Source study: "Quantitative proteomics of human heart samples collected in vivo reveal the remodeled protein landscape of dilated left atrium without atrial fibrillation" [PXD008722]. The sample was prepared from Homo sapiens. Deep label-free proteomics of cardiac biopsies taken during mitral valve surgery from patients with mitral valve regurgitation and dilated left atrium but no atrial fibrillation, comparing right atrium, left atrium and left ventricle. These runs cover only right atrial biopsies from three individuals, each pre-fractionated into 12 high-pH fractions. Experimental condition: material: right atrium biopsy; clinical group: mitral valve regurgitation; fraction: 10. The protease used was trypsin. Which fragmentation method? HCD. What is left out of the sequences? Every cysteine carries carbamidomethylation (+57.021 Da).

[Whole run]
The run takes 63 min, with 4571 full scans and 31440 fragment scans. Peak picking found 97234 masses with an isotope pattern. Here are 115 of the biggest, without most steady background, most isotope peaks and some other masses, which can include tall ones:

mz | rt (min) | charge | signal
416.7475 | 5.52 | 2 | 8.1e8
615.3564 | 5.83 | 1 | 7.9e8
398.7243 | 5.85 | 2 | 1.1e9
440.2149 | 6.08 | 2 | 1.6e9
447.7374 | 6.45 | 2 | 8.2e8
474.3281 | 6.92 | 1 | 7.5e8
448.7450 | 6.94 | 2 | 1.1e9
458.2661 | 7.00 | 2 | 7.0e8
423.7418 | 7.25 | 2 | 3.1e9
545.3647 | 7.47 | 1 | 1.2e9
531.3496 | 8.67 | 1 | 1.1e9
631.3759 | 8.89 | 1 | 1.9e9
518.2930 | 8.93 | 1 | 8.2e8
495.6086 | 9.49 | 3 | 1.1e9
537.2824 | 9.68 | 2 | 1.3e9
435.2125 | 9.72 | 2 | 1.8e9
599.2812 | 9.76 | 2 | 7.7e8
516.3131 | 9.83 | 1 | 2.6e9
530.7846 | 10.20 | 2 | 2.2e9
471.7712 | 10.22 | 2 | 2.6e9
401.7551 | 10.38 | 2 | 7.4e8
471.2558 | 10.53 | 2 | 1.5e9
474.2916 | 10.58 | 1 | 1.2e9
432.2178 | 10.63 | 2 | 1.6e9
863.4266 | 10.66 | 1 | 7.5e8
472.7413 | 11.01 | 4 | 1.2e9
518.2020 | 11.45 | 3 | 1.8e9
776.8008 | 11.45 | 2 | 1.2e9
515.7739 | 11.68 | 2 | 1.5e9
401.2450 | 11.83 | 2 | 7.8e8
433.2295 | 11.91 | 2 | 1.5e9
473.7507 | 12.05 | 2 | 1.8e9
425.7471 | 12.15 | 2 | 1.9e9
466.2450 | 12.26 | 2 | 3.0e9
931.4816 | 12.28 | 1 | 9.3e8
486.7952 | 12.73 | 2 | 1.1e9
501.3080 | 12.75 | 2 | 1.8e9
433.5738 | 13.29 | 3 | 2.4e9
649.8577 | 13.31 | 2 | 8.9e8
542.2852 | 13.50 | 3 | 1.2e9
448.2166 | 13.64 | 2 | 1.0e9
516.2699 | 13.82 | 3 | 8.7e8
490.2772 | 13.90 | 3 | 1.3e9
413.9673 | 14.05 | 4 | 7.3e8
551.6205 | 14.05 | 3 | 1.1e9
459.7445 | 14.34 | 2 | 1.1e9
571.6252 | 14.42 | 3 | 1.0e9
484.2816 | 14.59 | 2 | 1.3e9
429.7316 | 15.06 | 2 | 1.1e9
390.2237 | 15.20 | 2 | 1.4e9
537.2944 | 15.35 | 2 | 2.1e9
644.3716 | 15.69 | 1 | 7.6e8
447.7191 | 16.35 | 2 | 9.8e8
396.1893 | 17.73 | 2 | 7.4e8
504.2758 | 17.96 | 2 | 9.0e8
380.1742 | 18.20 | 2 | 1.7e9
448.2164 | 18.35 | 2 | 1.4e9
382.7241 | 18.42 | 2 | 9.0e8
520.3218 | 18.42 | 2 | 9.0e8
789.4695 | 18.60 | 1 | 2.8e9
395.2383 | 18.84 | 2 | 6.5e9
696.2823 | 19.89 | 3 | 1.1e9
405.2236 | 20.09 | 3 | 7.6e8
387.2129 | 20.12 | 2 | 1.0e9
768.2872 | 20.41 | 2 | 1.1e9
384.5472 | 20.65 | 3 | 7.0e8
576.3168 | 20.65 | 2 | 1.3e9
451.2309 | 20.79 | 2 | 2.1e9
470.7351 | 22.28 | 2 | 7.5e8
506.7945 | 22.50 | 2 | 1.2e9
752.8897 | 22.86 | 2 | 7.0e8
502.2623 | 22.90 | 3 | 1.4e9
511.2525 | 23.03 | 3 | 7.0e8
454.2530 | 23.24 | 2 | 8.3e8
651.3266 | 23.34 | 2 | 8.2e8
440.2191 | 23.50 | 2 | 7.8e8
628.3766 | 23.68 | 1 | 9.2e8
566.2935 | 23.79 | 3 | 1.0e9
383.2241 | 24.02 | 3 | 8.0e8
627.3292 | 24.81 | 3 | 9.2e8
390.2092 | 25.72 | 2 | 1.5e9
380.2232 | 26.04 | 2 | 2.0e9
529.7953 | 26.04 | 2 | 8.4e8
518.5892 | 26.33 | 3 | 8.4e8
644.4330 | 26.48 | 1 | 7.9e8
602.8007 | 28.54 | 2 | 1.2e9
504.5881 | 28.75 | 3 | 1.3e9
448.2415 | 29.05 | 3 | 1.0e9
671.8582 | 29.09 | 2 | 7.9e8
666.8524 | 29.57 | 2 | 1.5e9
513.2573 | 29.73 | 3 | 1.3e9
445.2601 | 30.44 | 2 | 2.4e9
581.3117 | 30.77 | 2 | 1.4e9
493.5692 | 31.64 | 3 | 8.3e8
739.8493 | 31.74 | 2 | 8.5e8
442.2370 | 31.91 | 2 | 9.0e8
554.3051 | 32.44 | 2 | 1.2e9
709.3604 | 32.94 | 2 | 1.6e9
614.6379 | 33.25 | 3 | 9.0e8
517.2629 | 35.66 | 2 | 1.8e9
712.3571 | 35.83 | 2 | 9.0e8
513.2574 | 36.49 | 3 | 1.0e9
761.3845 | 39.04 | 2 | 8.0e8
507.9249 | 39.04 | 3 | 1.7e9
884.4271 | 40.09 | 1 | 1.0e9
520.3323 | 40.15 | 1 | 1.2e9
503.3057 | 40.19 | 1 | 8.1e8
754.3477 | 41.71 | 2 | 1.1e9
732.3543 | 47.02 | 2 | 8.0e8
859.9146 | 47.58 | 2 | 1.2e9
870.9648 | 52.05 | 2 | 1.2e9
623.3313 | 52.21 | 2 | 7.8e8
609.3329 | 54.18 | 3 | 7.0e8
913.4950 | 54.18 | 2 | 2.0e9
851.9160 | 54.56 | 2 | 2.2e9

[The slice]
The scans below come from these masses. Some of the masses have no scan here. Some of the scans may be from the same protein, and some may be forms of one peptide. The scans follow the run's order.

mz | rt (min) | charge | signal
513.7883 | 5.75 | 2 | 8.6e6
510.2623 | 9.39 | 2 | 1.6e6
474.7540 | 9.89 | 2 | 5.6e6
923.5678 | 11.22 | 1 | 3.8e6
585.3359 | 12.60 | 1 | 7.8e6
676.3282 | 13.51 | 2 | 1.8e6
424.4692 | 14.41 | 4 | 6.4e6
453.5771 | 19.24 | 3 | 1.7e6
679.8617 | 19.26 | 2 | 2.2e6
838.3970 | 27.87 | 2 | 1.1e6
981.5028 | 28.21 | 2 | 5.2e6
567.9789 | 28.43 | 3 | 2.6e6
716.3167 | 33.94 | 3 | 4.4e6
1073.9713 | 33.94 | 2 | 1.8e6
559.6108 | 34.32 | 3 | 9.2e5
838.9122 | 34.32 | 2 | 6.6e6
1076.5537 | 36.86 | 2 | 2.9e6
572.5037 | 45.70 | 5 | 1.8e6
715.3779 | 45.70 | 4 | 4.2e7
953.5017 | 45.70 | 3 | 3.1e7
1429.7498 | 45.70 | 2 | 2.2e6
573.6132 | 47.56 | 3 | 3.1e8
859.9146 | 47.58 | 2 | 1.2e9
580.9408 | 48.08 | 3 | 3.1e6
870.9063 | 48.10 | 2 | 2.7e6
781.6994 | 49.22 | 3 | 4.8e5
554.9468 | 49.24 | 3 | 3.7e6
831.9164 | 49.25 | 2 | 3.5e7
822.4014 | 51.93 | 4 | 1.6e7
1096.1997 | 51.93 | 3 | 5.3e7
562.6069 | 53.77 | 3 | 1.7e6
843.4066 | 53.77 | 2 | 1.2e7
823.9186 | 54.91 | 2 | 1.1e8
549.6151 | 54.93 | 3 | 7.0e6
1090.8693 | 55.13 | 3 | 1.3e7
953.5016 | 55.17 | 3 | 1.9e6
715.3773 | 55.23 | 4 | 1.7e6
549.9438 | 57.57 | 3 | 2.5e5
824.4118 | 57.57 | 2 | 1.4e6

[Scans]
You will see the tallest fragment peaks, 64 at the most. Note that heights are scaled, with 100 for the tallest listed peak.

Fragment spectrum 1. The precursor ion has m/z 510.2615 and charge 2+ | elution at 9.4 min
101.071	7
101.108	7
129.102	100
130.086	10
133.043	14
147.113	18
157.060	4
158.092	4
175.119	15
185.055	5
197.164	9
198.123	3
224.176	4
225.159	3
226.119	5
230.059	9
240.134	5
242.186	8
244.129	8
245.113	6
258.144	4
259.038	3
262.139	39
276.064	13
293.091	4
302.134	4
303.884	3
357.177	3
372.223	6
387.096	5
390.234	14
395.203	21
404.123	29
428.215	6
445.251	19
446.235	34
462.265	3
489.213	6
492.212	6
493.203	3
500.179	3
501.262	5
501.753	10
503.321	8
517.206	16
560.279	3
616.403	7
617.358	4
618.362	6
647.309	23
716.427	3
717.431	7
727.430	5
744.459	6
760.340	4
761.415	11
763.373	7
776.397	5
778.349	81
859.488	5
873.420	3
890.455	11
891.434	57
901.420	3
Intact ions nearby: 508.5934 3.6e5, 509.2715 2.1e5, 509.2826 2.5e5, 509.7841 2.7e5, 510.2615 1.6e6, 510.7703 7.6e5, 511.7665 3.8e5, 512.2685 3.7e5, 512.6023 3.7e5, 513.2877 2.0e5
Match: CDQLIKN[Deamidated]K
Match probability: 99%
Ions assigned:
- 129.102: y1-18
- 262.139: y2
- 404.123: b3
- 147.113: y1
- 517.206: b4
- 133.043: a1
- 390.234: y3
- 276.064: b2
- 130.086: y1-17
- 501.753: prec-17^2
- 503.321: y4
- 244.129: y2-18
- 616.403: y5
- 101.071: imm. Q
- 101.108: imm. K
- 245.113: y2-17
- 372.223: y3-18
- 489.213: a4
- 744.459: y6
- 727.430: y6-17
- 859.488: y7
- 501.262: prec-18^2
- 387.096: b3-17
- 500.179: b4-17
- 873.420: b7
- 357.177: int DQL

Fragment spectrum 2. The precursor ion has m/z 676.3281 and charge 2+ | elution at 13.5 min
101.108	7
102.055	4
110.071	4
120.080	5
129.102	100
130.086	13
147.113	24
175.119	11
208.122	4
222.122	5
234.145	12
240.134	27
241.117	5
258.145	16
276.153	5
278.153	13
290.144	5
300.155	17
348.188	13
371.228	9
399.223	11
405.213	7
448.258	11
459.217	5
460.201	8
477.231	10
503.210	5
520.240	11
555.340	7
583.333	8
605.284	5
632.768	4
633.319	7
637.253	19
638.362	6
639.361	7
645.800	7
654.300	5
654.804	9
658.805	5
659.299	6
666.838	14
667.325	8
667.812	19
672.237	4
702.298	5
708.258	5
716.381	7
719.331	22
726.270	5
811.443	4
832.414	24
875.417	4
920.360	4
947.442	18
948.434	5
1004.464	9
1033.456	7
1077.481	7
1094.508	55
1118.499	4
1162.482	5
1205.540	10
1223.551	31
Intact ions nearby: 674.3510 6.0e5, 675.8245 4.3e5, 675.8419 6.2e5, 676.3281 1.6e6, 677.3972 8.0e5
Match: KEFDINQQ[Deamidated]NSK
Match probability: 95%
Ions assigned:
- 129.102: y1-18
- 1094.508: y9
- 1223.551: y10
- 240.134: b2-18
- 147.113: y1
- 832.414: y7
- 719.331: y6
- 667.812: prec-17^2
- 947.442: y8
- 258.145: b2
- 130.086: y1-17
- 348.188: y3
- 234.145: y2
- 520.240: b4
- 1205.540: b10
- 477.231: y4
- 1004.464: b8
- 667.325: prec-18^2
- 460.201: y4-17
- 633.319: b5
- 101.108: a1
- 405.213: b3
- 1077.481: y9-17
- 241.117: b2-17
- 605.284: y5
- 702.298: y6-17
- 503.210: b4-17
- 120.080: imm. F
- 459.217: y4-18
- 1118.499: b9
- 102.055: imm. E
- 875.417: b7

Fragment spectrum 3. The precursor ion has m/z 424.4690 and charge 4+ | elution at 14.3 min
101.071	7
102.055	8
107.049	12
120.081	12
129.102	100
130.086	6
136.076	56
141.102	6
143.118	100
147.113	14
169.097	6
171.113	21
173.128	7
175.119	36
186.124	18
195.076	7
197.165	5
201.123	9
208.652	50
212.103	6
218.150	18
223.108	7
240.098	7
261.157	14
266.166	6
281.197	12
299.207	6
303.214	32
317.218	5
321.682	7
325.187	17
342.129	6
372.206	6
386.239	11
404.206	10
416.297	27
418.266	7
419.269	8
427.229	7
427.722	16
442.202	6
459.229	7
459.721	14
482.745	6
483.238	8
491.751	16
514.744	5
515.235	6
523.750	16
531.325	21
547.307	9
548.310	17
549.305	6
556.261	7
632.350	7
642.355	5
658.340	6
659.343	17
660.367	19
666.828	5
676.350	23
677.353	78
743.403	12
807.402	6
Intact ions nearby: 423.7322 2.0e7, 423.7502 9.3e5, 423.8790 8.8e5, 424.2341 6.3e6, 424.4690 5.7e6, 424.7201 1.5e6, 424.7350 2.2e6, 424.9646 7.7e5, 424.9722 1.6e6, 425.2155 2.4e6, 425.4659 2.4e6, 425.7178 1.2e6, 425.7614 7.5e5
Match: GKLSYT[Dehydrated]QQM[Oxidation]EDLKR
Match probability: 70%
Ions assigned:
- 136.076: imm. Y
- 208.652: y3^2
- 175.119: y1
- 303.214: y2
- 416.297: y3
- 531.325: y4
- 660.367: y5
- 186.124: b2
- 523.750: y8-17^2
- 459.721: y7-17^2
- 281.197: b3-18
- 743.403: y6-64
- 386.239: b4
- 404.206: y6^2
- 102.055: imm. E
- 101.071: imm. Q
- 321.682: y5-18^2
- 459.229: y7-18^2
- 372.206: y6-64^2
- 549.305: b5
- 807.402: y6
- 141.102: b3-18^2
- 169.097: b2-17
- 266.166: y4^2
- 299.207: b3
- 642.355: y5-18

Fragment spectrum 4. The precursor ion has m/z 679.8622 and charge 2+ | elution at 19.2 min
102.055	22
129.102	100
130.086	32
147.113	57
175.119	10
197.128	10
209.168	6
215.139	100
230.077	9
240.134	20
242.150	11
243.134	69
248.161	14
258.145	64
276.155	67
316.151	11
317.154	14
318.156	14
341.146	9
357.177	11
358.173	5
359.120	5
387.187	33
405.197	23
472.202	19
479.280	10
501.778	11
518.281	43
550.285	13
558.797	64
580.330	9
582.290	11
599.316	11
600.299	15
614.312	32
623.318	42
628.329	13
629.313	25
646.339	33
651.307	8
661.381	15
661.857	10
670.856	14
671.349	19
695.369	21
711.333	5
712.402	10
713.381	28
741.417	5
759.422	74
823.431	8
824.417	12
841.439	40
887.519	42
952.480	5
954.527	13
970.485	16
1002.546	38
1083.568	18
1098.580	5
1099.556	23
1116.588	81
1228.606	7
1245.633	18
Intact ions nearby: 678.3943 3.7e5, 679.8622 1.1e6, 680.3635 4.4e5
Match: LENDKLQLEEK
Match probability: 99%
Ions assigned:
- 215.139: a2
- 129.102: y1-18
- 1116.588: y9
- 759.422: y6
- 243.134: b2
- 276.155: y2
- 558.797: y9^2
- 258.145: y2-18
- 147.113: y1
- 518.281: y4
- 623.318: y10^2
- 887.519: y7
- 841.439: b7
- 1002.546: y8
- 387.187: y3-18
- 646.339: y5
- 614.312: y10-18^2
- 130.086: y1-17
- 713.381: b6
- 629.313: y5-17
- 1099.556: y9-17
- 405.197: y3
- 102.055: imm. E
- 695.369: b6-18
- 671.349: prec-17^2
- 472.202: b4
- 1083.568: b9
- 1245.633: y10
- 600.299: b5
- 670.856: prec-18^2
- 954.527: b8
- 628.329: y5-18
- 550.285: y9-17^2
- 824.417: b7-17
- 582.290: b5-18
- 242.150: int LQ
- 357.177: b3
- 501.778: y8^2
- 230.077: int ND
- 823.431: b7-18
- 1228.606: y10-17
- 359.120: int END
- 741.417: y6-18
- 358.173: int NDK
- 1098.580: y9-18

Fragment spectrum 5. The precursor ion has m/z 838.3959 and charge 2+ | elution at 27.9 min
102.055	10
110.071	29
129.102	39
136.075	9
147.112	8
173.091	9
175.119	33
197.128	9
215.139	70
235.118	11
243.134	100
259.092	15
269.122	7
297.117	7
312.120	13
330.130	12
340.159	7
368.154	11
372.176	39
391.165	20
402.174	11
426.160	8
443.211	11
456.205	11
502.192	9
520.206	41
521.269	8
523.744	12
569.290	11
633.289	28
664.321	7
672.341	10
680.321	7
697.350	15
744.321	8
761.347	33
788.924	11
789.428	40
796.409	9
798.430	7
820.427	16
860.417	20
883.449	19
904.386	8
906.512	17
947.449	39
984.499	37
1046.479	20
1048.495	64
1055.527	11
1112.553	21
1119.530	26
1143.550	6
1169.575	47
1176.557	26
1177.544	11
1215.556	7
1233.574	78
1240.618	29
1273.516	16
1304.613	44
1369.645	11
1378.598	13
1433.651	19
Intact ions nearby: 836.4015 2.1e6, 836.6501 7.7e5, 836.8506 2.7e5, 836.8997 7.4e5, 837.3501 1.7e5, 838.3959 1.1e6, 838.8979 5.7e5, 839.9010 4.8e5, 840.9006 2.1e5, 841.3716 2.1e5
Match: LEEAGGATSVQIEM[Oxidation]N[Ammonia-loss]K
Match probability: 75%
Ions assigned:
- 243.134: b2
- 1233.574: y12
- 215.139: a2
- 1048.495: y9
- 1169.575: y12-64
- 1304.613: y13
- 520.206: y4
- 372.176: b3
- 947.449: y8
- 129.102: y1-18
- 984.499: y9-64
- 761.347: y6
- 1240.618: y13-64
- 633.289: y5
- 1176.557: y11
- 1119.530: y10
- 1112.553: y11-64
- 391.165: y3
- 860.417: y7
- 1433.651: y14
- 883.449: y8-64
- 697.350: y6-64
- 259.092: int EE
- 312.120: int EEA-18
- 330.130: int EEA
- 443.211: b4
- 456.205: y4-64
- 569.290: y5-64
- 1055.527: y10-64
- 102.055: imm. E
- 502.192: y4-18
- 173.091: int AT
- 744.321: y6-17
- 147.112: y1
- 1215.556: y12-18

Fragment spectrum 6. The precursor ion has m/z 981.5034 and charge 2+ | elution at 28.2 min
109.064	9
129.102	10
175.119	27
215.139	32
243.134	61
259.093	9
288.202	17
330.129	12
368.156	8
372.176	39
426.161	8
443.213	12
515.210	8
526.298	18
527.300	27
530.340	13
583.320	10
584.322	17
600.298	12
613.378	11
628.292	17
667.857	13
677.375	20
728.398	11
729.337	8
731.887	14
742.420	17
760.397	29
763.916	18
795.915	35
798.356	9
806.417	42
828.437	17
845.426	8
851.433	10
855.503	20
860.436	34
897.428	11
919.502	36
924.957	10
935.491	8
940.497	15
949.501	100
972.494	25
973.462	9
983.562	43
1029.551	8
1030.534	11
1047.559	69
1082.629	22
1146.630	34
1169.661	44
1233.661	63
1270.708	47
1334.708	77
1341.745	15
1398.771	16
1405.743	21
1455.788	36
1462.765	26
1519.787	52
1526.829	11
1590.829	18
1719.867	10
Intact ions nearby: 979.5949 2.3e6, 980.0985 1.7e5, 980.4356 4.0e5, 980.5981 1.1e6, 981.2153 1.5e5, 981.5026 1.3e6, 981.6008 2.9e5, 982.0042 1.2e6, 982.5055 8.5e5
Match: no confident match

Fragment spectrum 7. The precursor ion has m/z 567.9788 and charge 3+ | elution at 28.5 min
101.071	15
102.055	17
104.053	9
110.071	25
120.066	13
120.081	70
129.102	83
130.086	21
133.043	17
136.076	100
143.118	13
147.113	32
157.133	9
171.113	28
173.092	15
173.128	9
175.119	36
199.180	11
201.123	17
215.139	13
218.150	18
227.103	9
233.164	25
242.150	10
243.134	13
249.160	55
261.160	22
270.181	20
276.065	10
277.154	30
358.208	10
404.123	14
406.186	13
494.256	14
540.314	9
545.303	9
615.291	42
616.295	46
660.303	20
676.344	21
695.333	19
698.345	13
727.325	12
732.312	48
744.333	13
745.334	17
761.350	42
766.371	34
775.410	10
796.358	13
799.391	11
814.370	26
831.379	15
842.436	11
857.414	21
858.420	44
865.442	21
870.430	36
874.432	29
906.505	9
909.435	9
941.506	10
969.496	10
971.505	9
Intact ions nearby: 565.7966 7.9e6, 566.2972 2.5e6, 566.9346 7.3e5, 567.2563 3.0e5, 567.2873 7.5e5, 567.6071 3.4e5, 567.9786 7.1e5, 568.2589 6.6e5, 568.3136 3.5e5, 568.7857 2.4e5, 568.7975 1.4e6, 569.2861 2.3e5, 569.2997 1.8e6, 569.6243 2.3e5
Match: CDQLIKN[Deamidated]KIQLEAK
Match probability: 20%
Other possibilities: CDQLIKNKIQ[Deamidated]LEAK, 5%
Ions assigned (best match):
- 129.102: y1-18
- 147.113: y1
- 130.086: y1-17
- 218.150: y2
- 102.055: imm. E
- 133.043: a1
- 201.123: y2-17
- 101.071: imm. Q
- 404.123: b3
- 276.065: b2

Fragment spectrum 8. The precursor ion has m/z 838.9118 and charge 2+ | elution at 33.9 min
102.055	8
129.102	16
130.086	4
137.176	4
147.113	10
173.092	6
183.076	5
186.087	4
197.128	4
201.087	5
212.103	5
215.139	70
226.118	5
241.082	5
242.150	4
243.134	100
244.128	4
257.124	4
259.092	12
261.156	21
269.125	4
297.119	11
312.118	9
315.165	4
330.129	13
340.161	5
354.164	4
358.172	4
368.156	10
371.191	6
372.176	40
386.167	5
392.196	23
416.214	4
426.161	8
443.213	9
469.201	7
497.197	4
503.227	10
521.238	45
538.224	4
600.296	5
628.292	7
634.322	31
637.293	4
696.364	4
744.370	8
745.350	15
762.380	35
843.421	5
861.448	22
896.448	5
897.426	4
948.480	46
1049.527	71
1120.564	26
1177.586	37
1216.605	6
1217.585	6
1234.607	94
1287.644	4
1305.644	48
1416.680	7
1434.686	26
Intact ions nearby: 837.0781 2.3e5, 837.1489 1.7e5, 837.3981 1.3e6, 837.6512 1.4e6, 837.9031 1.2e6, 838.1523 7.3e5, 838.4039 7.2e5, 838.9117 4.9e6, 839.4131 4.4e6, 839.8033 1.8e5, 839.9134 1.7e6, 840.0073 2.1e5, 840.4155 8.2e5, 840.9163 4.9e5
Match: LEEAGGATSVQIEMNK
Match probability: 99%
Ions assigned:
- 243.134: b2
- 1234.607: y12
- 1049.527: y9
- 215.139: a2
- 1305.644: y13
- 948.480: y8
- 521.238: y4
- 372.176: b3
- 1177.586: y11
- 762.380: y6
- 634.322: y5
- 1434.686: y14
- 1120.564: y10
- 392.196: y3
- 861.448: y7
- 261.156: y2
- 129.102: y1-18
- 745.350: y6-17
- 330.129: int EEA
- 259.092: int EE
- 503.227: y4-18
- 147.113: y1
- 443.213: b4
- 312.118: int EEA-18
- 102.055: imm. E
- 744.370: y6-18
- 628.292: b7
- 371.191: int QIE
- 173.092: int AT
- 1216.605: y12-18
- 1217.585: y12-17
- 241.082: int EE-18
- 201.087: int EA
- 600.296: a7
- 183.076: int EA-18
- 186.087: int AGG
- 130.086: y1-17
- 242.150: int QI
- 897.426: b10-18
- 416.214: int TSVQ
- 257.124: int AGGA
- 244.128: y2-17
- 315.165: int SVQ
- 354.164: b3-18
- 1287.644: y13-18

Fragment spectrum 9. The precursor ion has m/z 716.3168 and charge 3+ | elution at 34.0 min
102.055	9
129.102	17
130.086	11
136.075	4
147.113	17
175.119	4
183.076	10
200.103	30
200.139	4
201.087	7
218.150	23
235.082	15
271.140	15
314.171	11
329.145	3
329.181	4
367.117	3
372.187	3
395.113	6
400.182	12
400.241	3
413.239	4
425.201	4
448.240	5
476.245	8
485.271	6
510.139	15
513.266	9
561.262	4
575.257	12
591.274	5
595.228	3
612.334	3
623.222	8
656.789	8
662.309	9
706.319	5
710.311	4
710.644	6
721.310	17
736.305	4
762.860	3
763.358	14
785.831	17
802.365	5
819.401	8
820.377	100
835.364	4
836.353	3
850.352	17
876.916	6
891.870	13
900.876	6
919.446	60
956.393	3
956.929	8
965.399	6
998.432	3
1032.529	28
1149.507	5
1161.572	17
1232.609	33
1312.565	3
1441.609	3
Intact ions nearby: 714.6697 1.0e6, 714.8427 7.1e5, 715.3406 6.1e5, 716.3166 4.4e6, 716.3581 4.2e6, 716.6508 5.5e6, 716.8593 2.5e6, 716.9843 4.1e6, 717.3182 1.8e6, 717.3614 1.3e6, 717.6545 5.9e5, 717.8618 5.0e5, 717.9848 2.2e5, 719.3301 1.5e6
Match: HD[Dehydrated]CDLLREQYEEETEAK
Match probability: 90%
Ions assigned:
- 218.150: y2
- 147.113: y1
- 850.352: b13^2
- 129.102: y1-18
- 785.831: b12^2
- 721.310: b11^2
- 235.082: b2
- 510.139: b4
- 891.870: b14-18^2
- 575.257: b9^2
- 130.086: y1-17
- 102.055: imm. E
- 819.401: y13^2
- 656.789: b10^2
- 623.222: b5
- 956.929: y15^2
- 900.876: b14^2
- 395.113: b3
- 876.916: y14^2
- 710.644: prec-17^3
- 965.399: b15^2
- 448.240: y4
- 706.319: y6
- 1149.507: b9
- 736.305: b6
- 710.311: prec-18^3
- 136.075: imm. Y
- 835.364: y7
- 200.139: y2-18
- 329.181: y3-18
- 367.117: a3
- 956.393: b15-18^2
- 998.432: y8
- 595.228: a5
- 762.860: y12^2
- 1441.609: b11
- 1312.565: b10

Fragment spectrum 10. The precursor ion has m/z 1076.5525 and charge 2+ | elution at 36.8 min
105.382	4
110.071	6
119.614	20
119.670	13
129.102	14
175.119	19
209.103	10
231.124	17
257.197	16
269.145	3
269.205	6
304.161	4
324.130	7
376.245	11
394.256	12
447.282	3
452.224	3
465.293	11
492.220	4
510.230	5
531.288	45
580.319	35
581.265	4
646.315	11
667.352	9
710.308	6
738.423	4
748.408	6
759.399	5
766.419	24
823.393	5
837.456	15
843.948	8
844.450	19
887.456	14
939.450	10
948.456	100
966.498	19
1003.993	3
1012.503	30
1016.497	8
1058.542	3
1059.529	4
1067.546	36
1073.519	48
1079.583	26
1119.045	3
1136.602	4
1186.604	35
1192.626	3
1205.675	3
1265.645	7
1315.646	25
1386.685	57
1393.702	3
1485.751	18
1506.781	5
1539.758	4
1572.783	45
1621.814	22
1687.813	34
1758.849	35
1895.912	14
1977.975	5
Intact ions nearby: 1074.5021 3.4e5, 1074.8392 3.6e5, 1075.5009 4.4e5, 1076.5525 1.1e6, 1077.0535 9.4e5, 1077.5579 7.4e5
Match: KKHADSVAELGEQIDNLQ[Deamidated]R
Match probability: 98%
Ions assigned:
- 948.456: y17^2
- 1386.685: y12
- 1073.519: y9
- 531.288: y4
- 1572.783: y14
- 1067.546: prec-18^2
- 1758.849: y16
- 580.319: b5
- 1186.604: y10
- 1687.813: y15
- 1012.503: y18^2
- 1079.583: b10
- 1315.646: y11
- 766.419: b7
- 1621.814: b15
- 966.498: b9
- 175.119: y1
- 1485.751: y13
- 257.197: b2
- 837.456: b8
- 1895.912: y17
- 887.456: y7
- 394.256: b3
- 646.315: y5
- 465.293: b4
- 376.245: b3-18
- 209.103: int HA
- 939.450: y17-18^2
- 667.352: b6
- 1016.497: y8
- 1265.645: b12
- 324.130: int HAD
- 748.408: b7-18
- 110.071: imm. H
- 759.399: y6
- 1506.781: b14
- 1977.975: b18
- 1136.602: b11
- 304.161: y2
- 738.423: a7
- 1393.702: b13
- 452.224: int KHAD
- 447.282: b4-18
- 1003.993: y18-17^2

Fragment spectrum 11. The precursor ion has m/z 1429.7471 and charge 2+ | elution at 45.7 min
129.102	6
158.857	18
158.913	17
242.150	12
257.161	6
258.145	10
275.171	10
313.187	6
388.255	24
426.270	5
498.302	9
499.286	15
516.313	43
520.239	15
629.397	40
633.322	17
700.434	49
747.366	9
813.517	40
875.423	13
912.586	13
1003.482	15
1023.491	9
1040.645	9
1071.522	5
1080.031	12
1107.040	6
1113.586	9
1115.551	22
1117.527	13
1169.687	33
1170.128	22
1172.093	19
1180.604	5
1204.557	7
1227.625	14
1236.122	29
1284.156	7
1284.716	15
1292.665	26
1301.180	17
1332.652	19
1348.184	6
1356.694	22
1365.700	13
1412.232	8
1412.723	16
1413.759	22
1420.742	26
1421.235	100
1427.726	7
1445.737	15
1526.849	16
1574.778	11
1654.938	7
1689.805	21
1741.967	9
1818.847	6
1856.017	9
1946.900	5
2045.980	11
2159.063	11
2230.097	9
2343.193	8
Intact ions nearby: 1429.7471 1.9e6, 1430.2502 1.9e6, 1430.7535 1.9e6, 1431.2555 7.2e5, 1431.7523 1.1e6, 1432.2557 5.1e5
Against scan 2, the neutral mass is about 1506.84 Da heavier. Shared peaks include that scan's b2, b4, b5 and b7.
Match: KEFDINQQNSKIEDEQVLALQLQK
Match probability: 99%
Ions assigned:
- 1421.235: prec-17^2
- 700.434: y6
- 516.313: y4
- 813.517: y7
- 629.397: y5
- 1169.687: y10
- 1236.122: b21^2
- 1420.742: prec-18^2
- 1292.665: b22^2
- 388.255: y3
- 1356.694: b23^2
- 1413.759: y12
- 1170.128: y20^2
- 1115.551: b19^2
- 1689.805: b14
- 1332.652: b11
- 1172.093: b20^2
- 1301.180: y22^2
- 633.322: b5
- 1526.849: y13
- 499.286: y4-17
- 1284.716: y11
- 520.239: b4
- 1445.737: b12
- 1003.482: b8
- 1117.527: b9
- 1365.700: y23^2
- 875.423: b7
- 912.586: y8
- 242.150: int LQ
- 1080.031: b18^2
- 2045.980: b17
- 1574.778: b13
- 2159.063: b18
- 258.145: b2
- 275.171: y2
- 1856.017: y16
- 1040.645: y9
- 1741.967: y15
- 1113.586: y19^2
- 1023.491: b17^2
- 747.366: b6
- 2230.097: b19
- 498.302: y4-18
- 2343.193: b20
- 1284.156: b22-17^2
- 1427.726: b12-18
- 1204.557: b10
- 1654.938: y14
- 1348.184: b23-17^2
- 313.187: int ALQ
- 1818.847: b15
- 1107.040: b19-17^2
- 129.102: y1-18
- 257.161: y2-18
- 426.270: int LALQ
- 1071.522: b18-17^2
- 1946.900: b16

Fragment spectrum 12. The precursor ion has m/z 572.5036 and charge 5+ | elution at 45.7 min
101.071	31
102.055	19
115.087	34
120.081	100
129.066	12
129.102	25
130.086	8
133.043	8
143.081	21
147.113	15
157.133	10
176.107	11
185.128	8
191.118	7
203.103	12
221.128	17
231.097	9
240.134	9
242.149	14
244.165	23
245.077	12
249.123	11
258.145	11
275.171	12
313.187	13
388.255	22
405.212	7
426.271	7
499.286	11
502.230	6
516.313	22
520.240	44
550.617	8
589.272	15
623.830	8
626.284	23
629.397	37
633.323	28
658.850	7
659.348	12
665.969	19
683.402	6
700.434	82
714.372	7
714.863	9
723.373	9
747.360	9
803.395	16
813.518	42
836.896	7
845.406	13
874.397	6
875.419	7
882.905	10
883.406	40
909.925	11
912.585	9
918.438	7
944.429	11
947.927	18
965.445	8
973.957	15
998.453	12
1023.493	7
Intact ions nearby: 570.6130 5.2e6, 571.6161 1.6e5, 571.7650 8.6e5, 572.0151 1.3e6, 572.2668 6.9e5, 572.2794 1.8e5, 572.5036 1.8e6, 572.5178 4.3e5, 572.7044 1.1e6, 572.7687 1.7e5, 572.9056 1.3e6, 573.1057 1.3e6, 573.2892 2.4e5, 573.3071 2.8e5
Same neutral mass as scan 11, in a different charge state and at about the same time. Shared peaks include scan 11's b17^2, y2, y3, y4, y5, y6, y7 and y8.
Match: KEFDINQQNSKIEDEQVLALQLQK
Match probability: 99%
Ions assigned:
- 120.081: imm. F
- 700.434: y6
- 520.240: b4
- 813.518: y7
- 629.397: y5
- 101.071: imm. Q
- 633.323: b5
- 129.102: y1-18
- 516.313: y4
- 388.255: y3
- 102.055: imm. E
- 973.957: b16^2
- 147.113: y1
- 242.149: int LQ
- 845.406: b14^2
- 313.187: int ALQ
- 245.077: int ED
- 275.171: y2
- 258.145: b2
- 909.925: b15^2
- 499.286: y4-17
- 157.133: int LA-28
- 240.134: b2-18
- 912.585: y8
- 714.863: b12-17^2
- 723.373: b12^2
- 747.360: b6
- 185.128: int LA
- 965.445: b16-17^2
- 130.086: y1-17
- 714.372: b12-18^2
- 875.419: b7
- 836.896: b14-17^2
- 405.212: b3
- 1023.493: b17^2
- 426.271: int LALQ
- 502.230: b4-18
- 683.402: y6-17

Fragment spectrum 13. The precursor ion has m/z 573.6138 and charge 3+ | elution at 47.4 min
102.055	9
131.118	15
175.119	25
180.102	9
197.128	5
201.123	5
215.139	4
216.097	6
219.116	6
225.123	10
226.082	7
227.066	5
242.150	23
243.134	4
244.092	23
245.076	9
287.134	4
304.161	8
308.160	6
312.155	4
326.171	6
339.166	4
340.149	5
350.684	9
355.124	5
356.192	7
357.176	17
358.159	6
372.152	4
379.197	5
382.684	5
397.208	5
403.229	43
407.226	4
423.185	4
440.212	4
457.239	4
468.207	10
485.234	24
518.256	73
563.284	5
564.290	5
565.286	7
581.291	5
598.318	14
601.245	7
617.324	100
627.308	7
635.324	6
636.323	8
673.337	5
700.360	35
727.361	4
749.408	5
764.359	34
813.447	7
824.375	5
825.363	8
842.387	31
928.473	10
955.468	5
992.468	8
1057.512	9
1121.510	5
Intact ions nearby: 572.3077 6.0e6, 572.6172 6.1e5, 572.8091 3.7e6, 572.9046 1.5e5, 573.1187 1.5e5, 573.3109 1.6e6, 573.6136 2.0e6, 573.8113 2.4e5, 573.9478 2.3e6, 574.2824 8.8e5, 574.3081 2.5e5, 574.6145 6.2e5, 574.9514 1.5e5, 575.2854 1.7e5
Match: LQNEIEDLM[Oxidation]VDVER
Match probability: 99%
Ions assigned:
- 617.324: y5
- 518.256: y4
- 403.229: y3
- 700.360: y6-64
- 764.359: y6
- 842.387: b7
- 175.119: y1
- 485.234: b4
- 242.150: b2
- 244.092: int NE
- 357.176: int NEI
- 598.318: b5
- 225.123: b2-17
- 468.207: b4-17
- 928.473: y8-64
- 350.684: y6-64^2
- 245.076: int ED
- 102.055: imm. E
- 1057.512: y9-64
- 825.363: b7-17
- 304.161: y2
- 992.468: y8
- 226.082: int NE-18
- 813.447: y7-64
- 356.192: b3
- 216.097: int NE-28
- 358.159: int IED
- 227.066: int ED-18
- 340.149: int IED-18
- 1121.510: y9
- 382.684: y6^2
- 955.468: b8
- 581.291: b5-17
- 824.375: b7-18
- 372.152: int QNE
- 287.134: y2-17
- 339.166: b3-17
- 215.139: int EI-28
- 727.361: b6
- 457.239: a4
- 243.134: int EI

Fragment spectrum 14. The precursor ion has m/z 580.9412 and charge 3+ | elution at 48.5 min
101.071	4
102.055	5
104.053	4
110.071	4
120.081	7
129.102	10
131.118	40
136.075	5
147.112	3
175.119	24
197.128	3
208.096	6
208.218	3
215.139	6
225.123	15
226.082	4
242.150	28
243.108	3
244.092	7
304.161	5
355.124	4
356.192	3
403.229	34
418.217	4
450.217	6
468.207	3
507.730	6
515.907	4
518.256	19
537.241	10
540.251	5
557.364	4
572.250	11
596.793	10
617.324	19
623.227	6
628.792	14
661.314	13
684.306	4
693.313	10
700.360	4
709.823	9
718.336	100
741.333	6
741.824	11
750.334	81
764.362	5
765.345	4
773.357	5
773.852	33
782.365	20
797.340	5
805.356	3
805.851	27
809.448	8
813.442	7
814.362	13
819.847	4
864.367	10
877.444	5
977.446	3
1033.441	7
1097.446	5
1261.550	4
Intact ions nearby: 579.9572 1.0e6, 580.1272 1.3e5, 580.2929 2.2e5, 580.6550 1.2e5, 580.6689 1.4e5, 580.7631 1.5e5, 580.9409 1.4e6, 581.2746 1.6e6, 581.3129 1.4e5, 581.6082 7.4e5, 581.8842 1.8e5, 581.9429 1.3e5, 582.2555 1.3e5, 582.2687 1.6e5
Compared with scan 13, this peptide measures about 21.98 Da heavier. Recurring here: scan 13's b2, b3, y1, y2, y3, y4, y5 and y6. Moved by the same mass: that scan's b7 to 864.367, b8 to 977.446.
Match: LQNEIEDLM[Oxidation]VDVER with a sodium ion in place of a proton (+21.982 Da); the site is not settled
Match probability: 90%
Ions assigned:
- 718.336: y12-64^2
- 750.334: y12^2
- 403.229: y3
- 242.150: b2
- 805.851: y13-17^2
- 175.119: y1
- 782.365: y13-64^2
- 518.256: y4
- 617.324: y5
- 225.123: b2-17
- 628.792: y10^2
- 661.314: y11-64^2
- 814.362: y13^2
- 572.250: y9^2
- 741.824: y12-17^2
- 693.313: y11^2
- 596.793: y10-64^2
- 864.367: b7
- 244.092: int NE
- 813.442: y7-64
- 507.730: y8^2
- 741.333: y12-18^2
- 304.161: y2
- 540.251: y9-64^2
- 102.055: imm. E
- 877.444: y7
- 764.362: y6
- 226.082: int NE-18
- 101.071: imm. Q
- 104.053: imm. M
- 700.360: y6-64
- 684.306: y11-18^2
- 243.108: int QN
- 977.446: b8
- 805.356: y13-18^2
- 356.192: b3
- 468.207: b4-17

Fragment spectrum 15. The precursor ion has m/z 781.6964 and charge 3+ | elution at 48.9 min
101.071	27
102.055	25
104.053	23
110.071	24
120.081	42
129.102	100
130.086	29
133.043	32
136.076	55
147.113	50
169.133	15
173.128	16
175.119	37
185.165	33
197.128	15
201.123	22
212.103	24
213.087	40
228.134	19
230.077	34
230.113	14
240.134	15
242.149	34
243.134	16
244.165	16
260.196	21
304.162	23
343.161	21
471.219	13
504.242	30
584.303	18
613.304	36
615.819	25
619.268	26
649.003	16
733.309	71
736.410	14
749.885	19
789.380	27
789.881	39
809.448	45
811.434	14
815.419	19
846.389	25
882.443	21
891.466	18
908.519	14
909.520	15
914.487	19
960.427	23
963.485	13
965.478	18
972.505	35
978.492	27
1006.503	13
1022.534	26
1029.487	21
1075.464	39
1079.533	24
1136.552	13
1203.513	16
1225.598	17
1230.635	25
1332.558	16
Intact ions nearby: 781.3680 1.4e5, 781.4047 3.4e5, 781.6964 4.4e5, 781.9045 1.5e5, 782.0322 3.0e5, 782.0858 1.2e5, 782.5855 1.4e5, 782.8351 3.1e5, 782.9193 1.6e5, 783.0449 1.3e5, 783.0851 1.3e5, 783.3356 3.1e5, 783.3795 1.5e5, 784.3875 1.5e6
Match: NDLQLQVQ[Deamidated]AEQDNLNDAEER
Match probability: 65%
Other possibilities: NDLQLQVQAEQDNLNDAEER isolated at M+1, 25%; NDLQLQ[Deamidated]VQAEQDNLNDAEER, 5%
Ions assigned (best match):
- 733.309: y6
- 1075.464: y9
- 175.119: y1
- 230.077: b2
- 504.242: y4
- 101.071: imm. Q
- 619.268: y5
- 102.055: imm. E
- 846.389: y7
- 304.162: y2
- 960.427: y8
- 343.161: b3
- 584.303: b5
- 1203.513: y10
- 1332.558: y11
- 811.434: b7
- 471.219: b4

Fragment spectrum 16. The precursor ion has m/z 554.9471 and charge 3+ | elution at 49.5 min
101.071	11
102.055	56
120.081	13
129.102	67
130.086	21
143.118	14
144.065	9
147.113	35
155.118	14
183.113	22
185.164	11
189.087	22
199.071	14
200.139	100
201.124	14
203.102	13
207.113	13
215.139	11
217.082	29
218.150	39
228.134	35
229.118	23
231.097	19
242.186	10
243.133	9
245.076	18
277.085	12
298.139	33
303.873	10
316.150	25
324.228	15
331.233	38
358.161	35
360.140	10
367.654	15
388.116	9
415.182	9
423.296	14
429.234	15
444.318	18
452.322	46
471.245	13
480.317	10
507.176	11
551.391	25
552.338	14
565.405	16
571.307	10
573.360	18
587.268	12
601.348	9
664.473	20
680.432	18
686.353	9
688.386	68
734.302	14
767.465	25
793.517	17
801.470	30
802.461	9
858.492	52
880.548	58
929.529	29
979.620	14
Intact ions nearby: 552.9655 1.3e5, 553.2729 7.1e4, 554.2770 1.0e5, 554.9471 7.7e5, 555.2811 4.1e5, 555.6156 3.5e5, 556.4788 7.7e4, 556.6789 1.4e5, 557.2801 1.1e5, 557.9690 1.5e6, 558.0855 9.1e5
Match: NLTEEM[Oxidation]AGLDEIIAK
Match probability: 99%
Ions assigned:
- 200.139: a2
- 688.386: y6
- 129.102: y1-18
- 102.055: imm. E
- 858.492: y8
- 218.150: y2
- 331.233: y3
- 147.113: y1
- 358.161: int LDE
- 228.134: b2
- 801.470: y7
- 929.529: y9
- 130.086: y1-17
- 573.360: y5
- 444.318: y4
- 201.124: y2-17
- 734.302: b6
- 471.245: int LDEI
- 587.268: b5
- 507.176: int TEEM[Oxidation]
- 360.140: int TEE
- 415.182: int GLDE

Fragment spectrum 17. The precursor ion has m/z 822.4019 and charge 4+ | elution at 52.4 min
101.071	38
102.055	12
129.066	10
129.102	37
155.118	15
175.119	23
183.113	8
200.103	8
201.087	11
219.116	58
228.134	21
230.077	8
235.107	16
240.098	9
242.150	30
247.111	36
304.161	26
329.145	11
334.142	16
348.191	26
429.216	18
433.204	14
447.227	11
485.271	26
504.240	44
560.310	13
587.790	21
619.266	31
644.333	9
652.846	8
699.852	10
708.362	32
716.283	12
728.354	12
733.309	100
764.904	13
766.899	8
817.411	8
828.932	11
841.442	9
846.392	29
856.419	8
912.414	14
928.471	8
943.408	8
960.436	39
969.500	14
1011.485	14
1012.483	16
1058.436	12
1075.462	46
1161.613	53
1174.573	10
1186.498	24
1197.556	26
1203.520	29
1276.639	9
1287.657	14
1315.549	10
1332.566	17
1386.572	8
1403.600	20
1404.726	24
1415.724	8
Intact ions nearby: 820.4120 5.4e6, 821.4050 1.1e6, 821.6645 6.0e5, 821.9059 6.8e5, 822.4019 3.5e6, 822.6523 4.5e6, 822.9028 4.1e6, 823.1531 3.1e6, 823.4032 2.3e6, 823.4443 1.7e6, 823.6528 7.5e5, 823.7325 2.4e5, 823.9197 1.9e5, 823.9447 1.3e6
Match: M[Oxidation]VSLLQEKNDLQLQVQAEQDNLNDAEER
Match probability: 99%
Ions assigned:
- 733.309: y6
- 219.116: a2
- 1075.462: y9
- 504.240: y4
- 960.436: y8
- 101.071: imm. Q
- 247.111: b2
- 708.362: b12^2
- 619.266: y5
- 242.150: int LQ
- 846.392: y7
- 1203.520: y10
- 304.161: y2
- 1186.498: y10-17
- 175.119: y1
- 587.790: b10^2
- 228.134: int QV
- 1403.600: y12
- 429.216: b4-18
- 1332.566: y11
- 334.142: b3
- 1287.657: b11
- 433.204: y3
- 969.500: b17-17^2
- 764.904: b13^2
- 560.310: b5
- 1058.436: y9-17
- 102.055: imm. E
- 716.283: y6-17
- 201.087: int AE
- 447.227: b4
- 329.145: int QAE
- 828.932: b14^2
- 699.852: b12-17^2
- 1174.573: b10
- 644.333: b11^2
- 200.103: int QA
- 1386.572: y12-17
- 1415.724: b12
- 183.113: b2-64
- 230.077: int ND
- 817.411: b7
- 943.408: y8-17
- 928.471: b8-17

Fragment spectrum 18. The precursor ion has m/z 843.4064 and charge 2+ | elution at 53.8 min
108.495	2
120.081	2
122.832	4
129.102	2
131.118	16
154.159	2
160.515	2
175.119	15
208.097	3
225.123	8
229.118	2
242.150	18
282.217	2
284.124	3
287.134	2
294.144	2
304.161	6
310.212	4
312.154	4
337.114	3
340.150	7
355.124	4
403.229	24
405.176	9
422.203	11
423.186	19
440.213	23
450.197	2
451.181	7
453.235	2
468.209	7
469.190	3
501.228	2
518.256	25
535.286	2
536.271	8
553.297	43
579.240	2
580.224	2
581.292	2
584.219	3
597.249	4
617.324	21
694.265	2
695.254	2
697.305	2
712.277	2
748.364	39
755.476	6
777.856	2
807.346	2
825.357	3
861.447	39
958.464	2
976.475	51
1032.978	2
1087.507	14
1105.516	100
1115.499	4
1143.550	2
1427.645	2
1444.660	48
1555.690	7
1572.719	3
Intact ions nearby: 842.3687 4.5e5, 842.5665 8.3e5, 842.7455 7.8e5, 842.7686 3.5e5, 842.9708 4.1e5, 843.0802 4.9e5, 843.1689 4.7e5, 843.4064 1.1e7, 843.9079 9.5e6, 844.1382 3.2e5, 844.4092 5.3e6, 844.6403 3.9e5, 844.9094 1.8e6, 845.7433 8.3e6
Compared with scan 13, the neutral mass is about 33.02 Da lighter. The peaks in common include that scan's b2, y1, y2, y3, y4 and y5.
Match: LQN[Ammonia-loss]EIEDLMVDVER
Match probability: 75%
Ions assigned:
- 1105.516: y9
- 976.475: y8
- 1444.660: y12
- 553.297: a5
- 861.447: y7
- 748.364: y6
- 518.256: y4
- 403.229: y3
- 440.213: a4
- 617.324: y5
- 242.150: b2
- 175.119: y1
- 1087.507: y9-18
- 225.123: b2-17
- 340.150: int N[Ammonia-loss]EI
- 1555.690: y13-17
- 468.209: b4
- 451.181: b4-17
- 304.161: y2
- 355.124: int QN[Ammonia-loss]E
- 1572.719: y13
- 825.357: b7
- 469.190: int N[Ammonia-loss]EIE
- 337.114: int QN[Ammonia-loss]E-18
- 807.346: b7-18
- 501.228: y4-17
- 287.134: y2-17
- 450.197: b4-18
- 581.292: b5
- 1427.645: y12-17
- 229.118: int DL
- 777.856: y13-18^2
- 958.464: y8-18

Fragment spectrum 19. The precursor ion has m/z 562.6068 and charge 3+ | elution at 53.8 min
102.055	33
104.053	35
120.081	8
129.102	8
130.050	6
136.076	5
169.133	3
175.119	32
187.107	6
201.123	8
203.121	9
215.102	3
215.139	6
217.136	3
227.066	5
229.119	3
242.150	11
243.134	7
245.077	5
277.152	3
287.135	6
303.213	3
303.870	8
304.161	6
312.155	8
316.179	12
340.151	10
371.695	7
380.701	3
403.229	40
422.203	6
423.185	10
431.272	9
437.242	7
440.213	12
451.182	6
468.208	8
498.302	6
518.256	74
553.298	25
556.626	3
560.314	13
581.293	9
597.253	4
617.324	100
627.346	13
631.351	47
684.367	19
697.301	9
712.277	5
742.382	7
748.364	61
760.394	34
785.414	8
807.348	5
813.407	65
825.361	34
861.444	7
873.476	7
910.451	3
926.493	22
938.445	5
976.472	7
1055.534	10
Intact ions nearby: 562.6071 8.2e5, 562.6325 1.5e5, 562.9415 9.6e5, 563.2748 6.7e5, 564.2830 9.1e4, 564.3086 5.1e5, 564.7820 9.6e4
Relative to scan 13, this peptide measures about 33.02 Da lighter. Recurring here: scan 13's b2, y1, y2, y3, y4 and y5.
Match: LQN[Ammonia-loss]EIEDLMVDVER
Match probability: 70%
Ions assigned:
- 617.324: y5
- 518.256: y4
- 748.364: y6
- 403.229: y3
- 104.053: imm. M
- 825.361: b7
- 102.055: imm. E
- 175.119: y1
- 553.298: a5
- 440.213: a4
- 242.150: b2
- 340.151: int N[Ammonia-loss]EI
- 581.293: b5
- 468.208: b4
- 201.123: int DL-28
- 976.472: y8
- 861.444: y7
- 243.134: int EI
- 304.161: y2
- 451.182: b4-17
- 287.135: y2-17
- 187.107: int VD-28
- 215.139: int EI-28
- 227.066: int N[Ammonia-loss]E
- 245.077: int ED
- 807.348: b7-18
- 938.445: b8
- 215.102: int VD
- 910.451: a8
- 229.119: int DL

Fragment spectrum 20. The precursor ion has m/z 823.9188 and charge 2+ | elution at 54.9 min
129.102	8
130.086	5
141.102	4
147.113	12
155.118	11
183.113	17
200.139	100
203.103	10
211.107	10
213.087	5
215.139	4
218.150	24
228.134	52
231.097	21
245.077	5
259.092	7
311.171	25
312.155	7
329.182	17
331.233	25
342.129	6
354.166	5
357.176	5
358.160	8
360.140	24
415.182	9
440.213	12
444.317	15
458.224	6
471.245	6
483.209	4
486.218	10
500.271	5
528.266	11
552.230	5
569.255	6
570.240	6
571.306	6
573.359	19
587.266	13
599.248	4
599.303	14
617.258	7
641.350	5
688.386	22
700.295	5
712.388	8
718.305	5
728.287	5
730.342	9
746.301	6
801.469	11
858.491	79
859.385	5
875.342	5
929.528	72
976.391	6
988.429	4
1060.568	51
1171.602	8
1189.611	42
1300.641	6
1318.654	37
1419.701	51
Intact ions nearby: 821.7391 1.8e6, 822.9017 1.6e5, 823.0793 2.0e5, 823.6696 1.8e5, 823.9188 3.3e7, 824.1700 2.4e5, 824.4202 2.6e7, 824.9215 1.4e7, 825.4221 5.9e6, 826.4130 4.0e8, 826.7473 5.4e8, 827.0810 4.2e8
Against scan 16, this peptide measures about 16.00 Da lighter. Recurring here: scan 16's y2, y3, y4, y5, y6, y7, y8 and y9. Moved by the same mass: scan 16's b6 to 718.305.
Match: NLTEEMAGLDEIIAK
Match probability: 99%
Ions assigned:
- 200.139: a2
- 858.491: y8
- 929.528: y9
- 228.134: b2
- 1060.568: y10
- 1419.701: y13
- 1189.611: y11
- 1318.654: y12
- 331.233: y3
- 311.171: b3-18
- 218.150: y2
- 360.140: int TEE
- 688.386: y6
- 231.097: int TE
- 573.359: y5
- 329.182: b3
- 444.317: y4
- 587.266: b5
- 147.113: y1
- 440.213: b4-18
- 801.469: y7
- 203.103: int TE-28
- 211.107: b2-17
- 415.182: int GLDE
- 1171.602: y11-18
- 358.160: int LDE
- 129.102: y1-18
- 259.092: int EE
- 312.155: b3-17
- 569.255: b5-18
- 1300.641: y12-18
- 342.129: int TEE-18
- 471.245: int LDEI
- 458.224: b4
- 570.240: b5-17
- 245.077: int DE
- 718.305: b6
- 213.087: int TE-18
- 700.295: b6-18
- 130.086: y1-17
- 357.176: int AGLD
- 215.139: int LT

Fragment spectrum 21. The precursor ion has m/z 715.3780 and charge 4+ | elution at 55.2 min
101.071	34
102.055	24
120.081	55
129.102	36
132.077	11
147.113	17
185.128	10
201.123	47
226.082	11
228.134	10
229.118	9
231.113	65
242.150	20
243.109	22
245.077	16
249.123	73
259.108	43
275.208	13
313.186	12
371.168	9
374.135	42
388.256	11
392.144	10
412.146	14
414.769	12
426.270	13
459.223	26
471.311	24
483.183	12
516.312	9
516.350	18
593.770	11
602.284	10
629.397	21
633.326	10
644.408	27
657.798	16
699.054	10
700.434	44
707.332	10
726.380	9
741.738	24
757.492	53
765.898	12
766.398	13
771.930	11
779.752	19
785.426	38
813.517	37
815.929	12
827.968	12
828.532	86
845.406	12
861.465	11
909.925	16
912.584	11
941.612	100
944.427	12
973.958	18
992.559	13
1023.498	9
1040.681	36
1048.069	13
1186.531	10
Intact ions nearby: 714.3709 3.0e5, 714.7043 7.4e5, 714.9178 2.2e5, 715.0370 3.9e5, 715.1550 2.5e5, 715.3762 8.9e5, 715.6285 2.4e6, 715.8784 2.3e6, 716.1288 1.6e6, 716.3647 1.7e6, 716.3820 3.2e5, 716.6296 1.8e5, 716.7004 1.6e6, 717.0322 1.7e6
Match: EFDINQQNSKIEDEQVLALQLQKK
Match probability: 99%
Ions assigned:
- 941.612: y8
- 828.532: y7
- 249.123: a2
- 120.081: imm. F
- 757.492: y6
- 201.123: int DI-28
- 259.108: b2-18
- 374.135: b3-18
- 785.426: y20^3
- 129.102: y1-18
- 1040.681: y9
- 101.071: imm. Q
- 644.408: y5
- 102.055: a1
- 471.311: y8^2
- 243.109: int NQ
- 242.150: int LQ
- 516.350: y4
- 147.113: y1
- 245.077: int ED
- 426.270: int LALQ
- 275.208: y2
- 992.559: y17^2
- 1048.069: y18-17^2
- 827.968: y14^2
- 414.769: y7^2
- 313.186: int ALQ
- 861.465: y22^3
- 185.128: int LA
- 228.134: int IN
- 392.144: b3
- 229.118: int DI
- 371.168: int NQQ

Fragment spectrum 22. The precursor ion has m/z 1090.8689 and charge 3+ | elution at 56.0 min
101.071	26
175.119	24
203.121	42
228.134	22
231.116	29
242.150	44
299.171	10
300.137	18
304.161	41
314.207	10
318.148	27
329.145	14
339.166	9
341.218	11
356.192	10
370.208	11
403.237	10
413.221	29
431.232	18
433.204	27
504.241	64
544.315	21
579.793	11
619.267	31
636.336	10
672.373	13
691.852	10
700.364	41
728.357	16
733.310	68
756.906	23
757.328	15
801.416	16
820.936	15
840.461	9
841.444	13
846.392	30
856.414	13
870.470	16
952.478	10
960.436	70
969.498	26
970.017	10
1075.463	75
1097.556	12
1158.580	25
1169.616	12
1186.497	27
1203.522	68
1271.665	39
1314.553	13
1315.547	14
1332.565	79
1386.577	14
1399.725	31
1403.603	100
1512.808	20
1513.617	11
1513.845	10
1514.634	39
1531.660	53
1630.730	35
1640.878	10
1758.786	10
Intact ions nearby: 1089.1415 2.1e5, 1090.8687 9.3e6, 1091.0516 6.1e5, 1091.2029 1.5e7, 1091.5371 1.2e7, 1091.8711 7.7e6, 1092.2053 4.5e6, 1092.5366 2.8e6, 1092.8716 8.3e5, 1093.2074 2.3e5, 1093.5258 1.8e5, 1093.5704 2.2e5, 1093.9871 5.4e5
Relative to scan 17, the neutral mass is about 15.99 Da lighter. Shared peaks include scan 17's y5, y6, y7, y8, y9, y10, y11 and y12. Shifted by that mass: that scan's b2 to 231.116, b3 to 318.148, b4 to 431.232, b5 to 544.315, b7 to 801.416.
Match: MVSLLQEKNDLQLQVQAEQDNLNDAEER
Match probability: 99%
Ions assigned:
- 1403.603: y12
- 1332.565: y11
- 1075.463: y9
- 960.436: y8
- 733.310: y6
- 1203.522: y10
- 504.241: y4
- 1531.660: y13
- 242.150: int LQ
- 203.121: a2
- 304.161: y2
- 700.364: b12^2
- 1271.665: b11
- 1514.634: y13-17
- 1630.730: y14
- 619.267: y5
- 1399.725: b12
- 846.392: y7
- 231.116: b2
- 413.221: b4-18
- 433.204: y3
- 1186.497: y10-17
- 318.148: b3
- 101.071: imm. Q
- 1158.580: b10
- 175.119: y1
- 756.906: b13^2
- 228.134: int QV
- 544.315: b5
- 1512.808: b13
- 431.232: b4
- 300.137: b3-18
- 801.416: b7
- 870.470: b15^2
- 820.936: b14^2
- 757.328: y13-18^2
- 1315.547: y11-17
- 1386.577: y12-17
- 329.145: int QAE
- 672.373: b6
- 1314.553: y11-18
- 341.218: int LQV
- 370.208: int QLQ
- 579.793: b10^2
- 356.192: int QVQ
- 314.207: int SLL
- 1640.878: b14
- 691.852: b12-17^2
- 299.171: int VQA
- 970.017: b17^2
- 1758.786: y15
- 403.237: a4
- 636.336: b11^2

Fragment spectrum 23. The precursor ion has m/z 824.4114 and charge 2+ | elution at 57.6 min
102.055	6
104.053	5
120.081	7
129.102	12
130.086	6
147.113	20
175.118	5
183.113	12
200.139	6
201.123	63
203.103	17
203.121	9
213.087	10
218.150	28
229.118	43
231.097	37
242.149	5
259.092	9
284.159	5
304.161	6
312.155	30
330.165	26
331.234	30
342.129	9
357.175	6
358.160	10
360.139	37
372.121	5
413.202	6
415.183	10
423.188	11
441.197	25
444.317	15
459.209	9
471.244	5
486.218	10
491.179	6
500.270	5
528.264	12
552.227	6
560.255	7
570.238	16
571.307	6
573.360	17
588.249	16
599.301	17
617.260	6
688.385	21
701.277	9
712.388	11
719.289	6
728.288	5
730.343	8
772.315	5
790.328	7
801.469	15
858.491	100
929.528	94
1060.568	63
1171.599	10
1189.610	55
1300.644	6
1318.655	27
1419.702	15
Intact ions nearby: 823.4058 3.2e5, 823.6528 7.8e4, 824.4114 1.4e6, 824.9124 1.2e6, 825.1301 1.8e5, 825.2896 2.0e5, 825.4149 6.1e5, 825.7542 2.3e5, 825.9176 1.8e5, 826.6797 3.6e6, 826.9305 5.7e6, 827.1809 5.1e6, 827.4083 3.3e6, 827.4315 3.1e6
Against scan 20, this peptide measures about 0.99 Da heavier. The peaks in common include that scan's y6, y7, y8, y9, y10, y11, y12 and y13. Moved by the same mass: that scan's b2 to 229.118, b3 to 330.165, b4 to 459.209, b5 to 588.249, b6 to 719.289.
Match: N[Deamidated]LTEEMAGLDEIIAK
Match probability: 99%
Ions assigned:
- 858.491: y8
- 929.528: y9
- 1060.568: y10
- 201.123: a2
- 1189.610: y11
- 229.118: b2
- 231.097: int TE
- 360.139: int TEE
- 331.234: y3
- 312.155: b3-18
- 218.150: y2
- 1318.655: y12
- 330.165: b3
- 441.197: b4-18
- 688.385: y6
- 147.113: y1
- 203.103: int TE-28
- 573.360: y5
- 588.249: b5
- 570.238: b5-18
- 1419.702: y13
- 801.469: y7
- 444.317: y4
- 129.102: y1-18
- 1171.599: y11-18
- 213.087: int TE-18
- 415.183: int GLDE
- 358.160: int LDE
- 459.209: b4
- 342.129: int TEE-18
- 259.092: int EE
- 701.277: b6-18
- 790.328: b7
- 560.255: a5
- 1300.644: y12-18
- 719.289: b6
- 102.055: imm. E
- 200.139: y2-18
- 130.086: y1-17
- 357.175: int AGLD
- 491.179: int TEEM
- 772.315: b7-18
- 471.244: int LDEI
- 242.149: int AGL
- 104.053: imm. M

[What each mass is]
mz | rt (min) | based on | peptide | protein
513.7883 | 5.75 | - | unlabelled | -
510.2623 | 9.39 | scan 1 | CDQLIKN[Deamidated]K | MYH6 (or a close relative)
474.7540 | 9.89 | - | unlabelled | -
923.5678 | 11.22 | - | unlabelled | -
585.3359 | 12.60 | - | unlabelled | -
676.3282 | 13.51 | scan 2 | KEFDINQQ[Deamidated]NSK | MYH6
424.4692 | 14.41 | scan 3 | GKLSYT[Dehydrated]QQM[Oxidation]EDLKR (uncertain) | MYH6, if the peptide is right
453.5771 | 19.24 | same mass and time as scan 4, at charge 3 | LENDKLQLEEK | MYH6
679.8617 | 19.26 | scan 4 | LENDKLQLEEK | MYH6
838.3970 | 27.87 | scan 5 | LEEAGGATSVQIEM[Oxidation]N[Ammonia-loss]K (uncertain) | MYH6 (or a close relative), if the peptide is right
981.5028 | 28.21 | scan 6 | unlabelled | -
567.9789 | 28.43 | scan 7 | CDQLIKN[Deamidated]KIQLEAK (only a guess) | MYH6 (or a close relative), if the peptide is right
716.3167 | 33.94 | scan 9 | HD[Dehydrated]CDLLREQYEEETEAK | MYH6 (or a close relative)
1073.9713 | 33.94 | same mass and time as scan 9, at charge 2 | HD[Dehydrated]CDLLREQYEEETEAK | MYH6 (or a close relative)
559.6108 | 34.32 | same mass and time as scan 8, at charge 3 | LEEAGGATSVQIEMNK | MYH6 (or a close relative)
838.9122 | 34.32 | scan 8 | LEEAGGATSVQIEMNK | MYH6 (or a close relative)
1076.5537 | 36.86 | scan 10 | KKHADSVAELGEQIDNLQ[Deamidated]R | MYH6 (or a close relative)
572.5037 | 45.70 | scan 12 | KEFDINQQNSKIEDEQVLALQLQK | MYH6
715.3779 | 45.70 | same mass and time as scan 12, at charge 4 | KEFDINQQNSKIEDEQVLALQLQK | MYH6
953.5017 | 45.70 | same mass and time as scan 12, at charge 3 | KEFDINQQNSKIEDEQVLALQLQK | MYH6
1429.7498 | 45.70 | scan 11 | KEFDINQQNSKIEDEQVLALQLQK | MYH6
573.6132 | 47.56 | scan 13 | LQNEIEDLM[Oxidation]VDVER | MYH6 (or a close relative)
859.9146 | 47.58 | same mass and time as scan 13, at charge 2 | LQNEIEDLM[Oxidation]VDVER | MYH6 (or a close relative)
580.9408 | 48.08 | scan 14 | LQNEIEDLM[Oxidation]VDVER and a sodium ion in place of a proton (+21.982 Da), position not fixed by the fragments | MYH6 (or a close relative)
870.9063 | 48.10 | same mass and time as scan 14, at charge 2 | LQNEIEDLM[Oxidation]VDVER with a sodium ion in place of a proton (+21.982 Da) (unlocalised) | MYH6 (or a close relative)
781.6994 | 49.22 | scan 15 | NDLQLQVQ[Deamidated]AEQDNLNDAEER (modification uncertain) | MYH6
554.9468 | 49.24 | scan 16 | NLTEEM[Oxidation]AGLDEIIAK | MYH6 (or a close relative)
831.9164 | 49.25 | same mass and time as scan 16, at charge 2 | NLTEEM[Oxidation]AGLDEIIAK | MYH6 (or a close relative)
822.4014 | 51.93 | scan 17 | M[Oxidation]VSLLQEKNDLQLQVQAEQDNLNDAEER | MYH6
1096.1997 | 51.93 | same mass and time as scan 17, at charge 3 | M[Oxidation]VSLLQEKNDLQLQVQAEQDNLNDAEER | MYH6
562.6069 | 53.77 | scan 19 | LQN[Ammonia-loss]EIEDLMVDVER (uncertain) | MYH6 (or a close relative), if the peptide is right
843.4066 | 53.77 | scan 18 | LQN[Ammonia-loss]EIEDLMVDVER (uncertain) | MYH6 (or a close relative), if the peptide is right
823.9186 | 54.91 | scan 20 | NLTEEMAGLDEIIAK | MYH6 (or a close relative)
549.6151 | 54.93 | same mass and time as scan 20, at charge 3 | NLTEEMAGLDEIIAK | MYH6 (or a close relative)
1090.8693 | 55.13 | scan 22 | MVSLLQEKNDLQLQVQAEQDNLNDAEER | MYH6
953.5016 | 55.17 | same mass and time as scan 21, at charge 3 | EFDINQQNSKIEDEQVLALQLQKK | MYH6
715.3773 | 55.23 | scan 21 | EFDINQQNSKIEDEQVLALQLQKK | MYH6
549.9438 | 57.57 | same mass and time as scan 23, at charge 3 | N[Deamidated]LTEEMAGLDEIIAK | MYH6 (or a close relative)
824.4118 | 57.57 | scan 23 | N[Deamidated]LTEEMAGLDEIIAK | MYH6 (or a close relative)

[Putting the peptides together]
- Scans 1, 2, 4, 8, 9, 10, 11, 12, 13, 14, 15, 16, 17, 20, 21, 22 and 23: 12 peptides of Myosin-6 (MYH6, P13533). These scans cover residues 879-914, 979-993, 1071-1081, 1085-1109, 1152-1167, 1196-1214, 1340-1356 and 1423-1436 of its 1939 residues. 6 of the peptides could also come from a close relative. Scans 3, 5, 7, 18 and 19 may belong here too.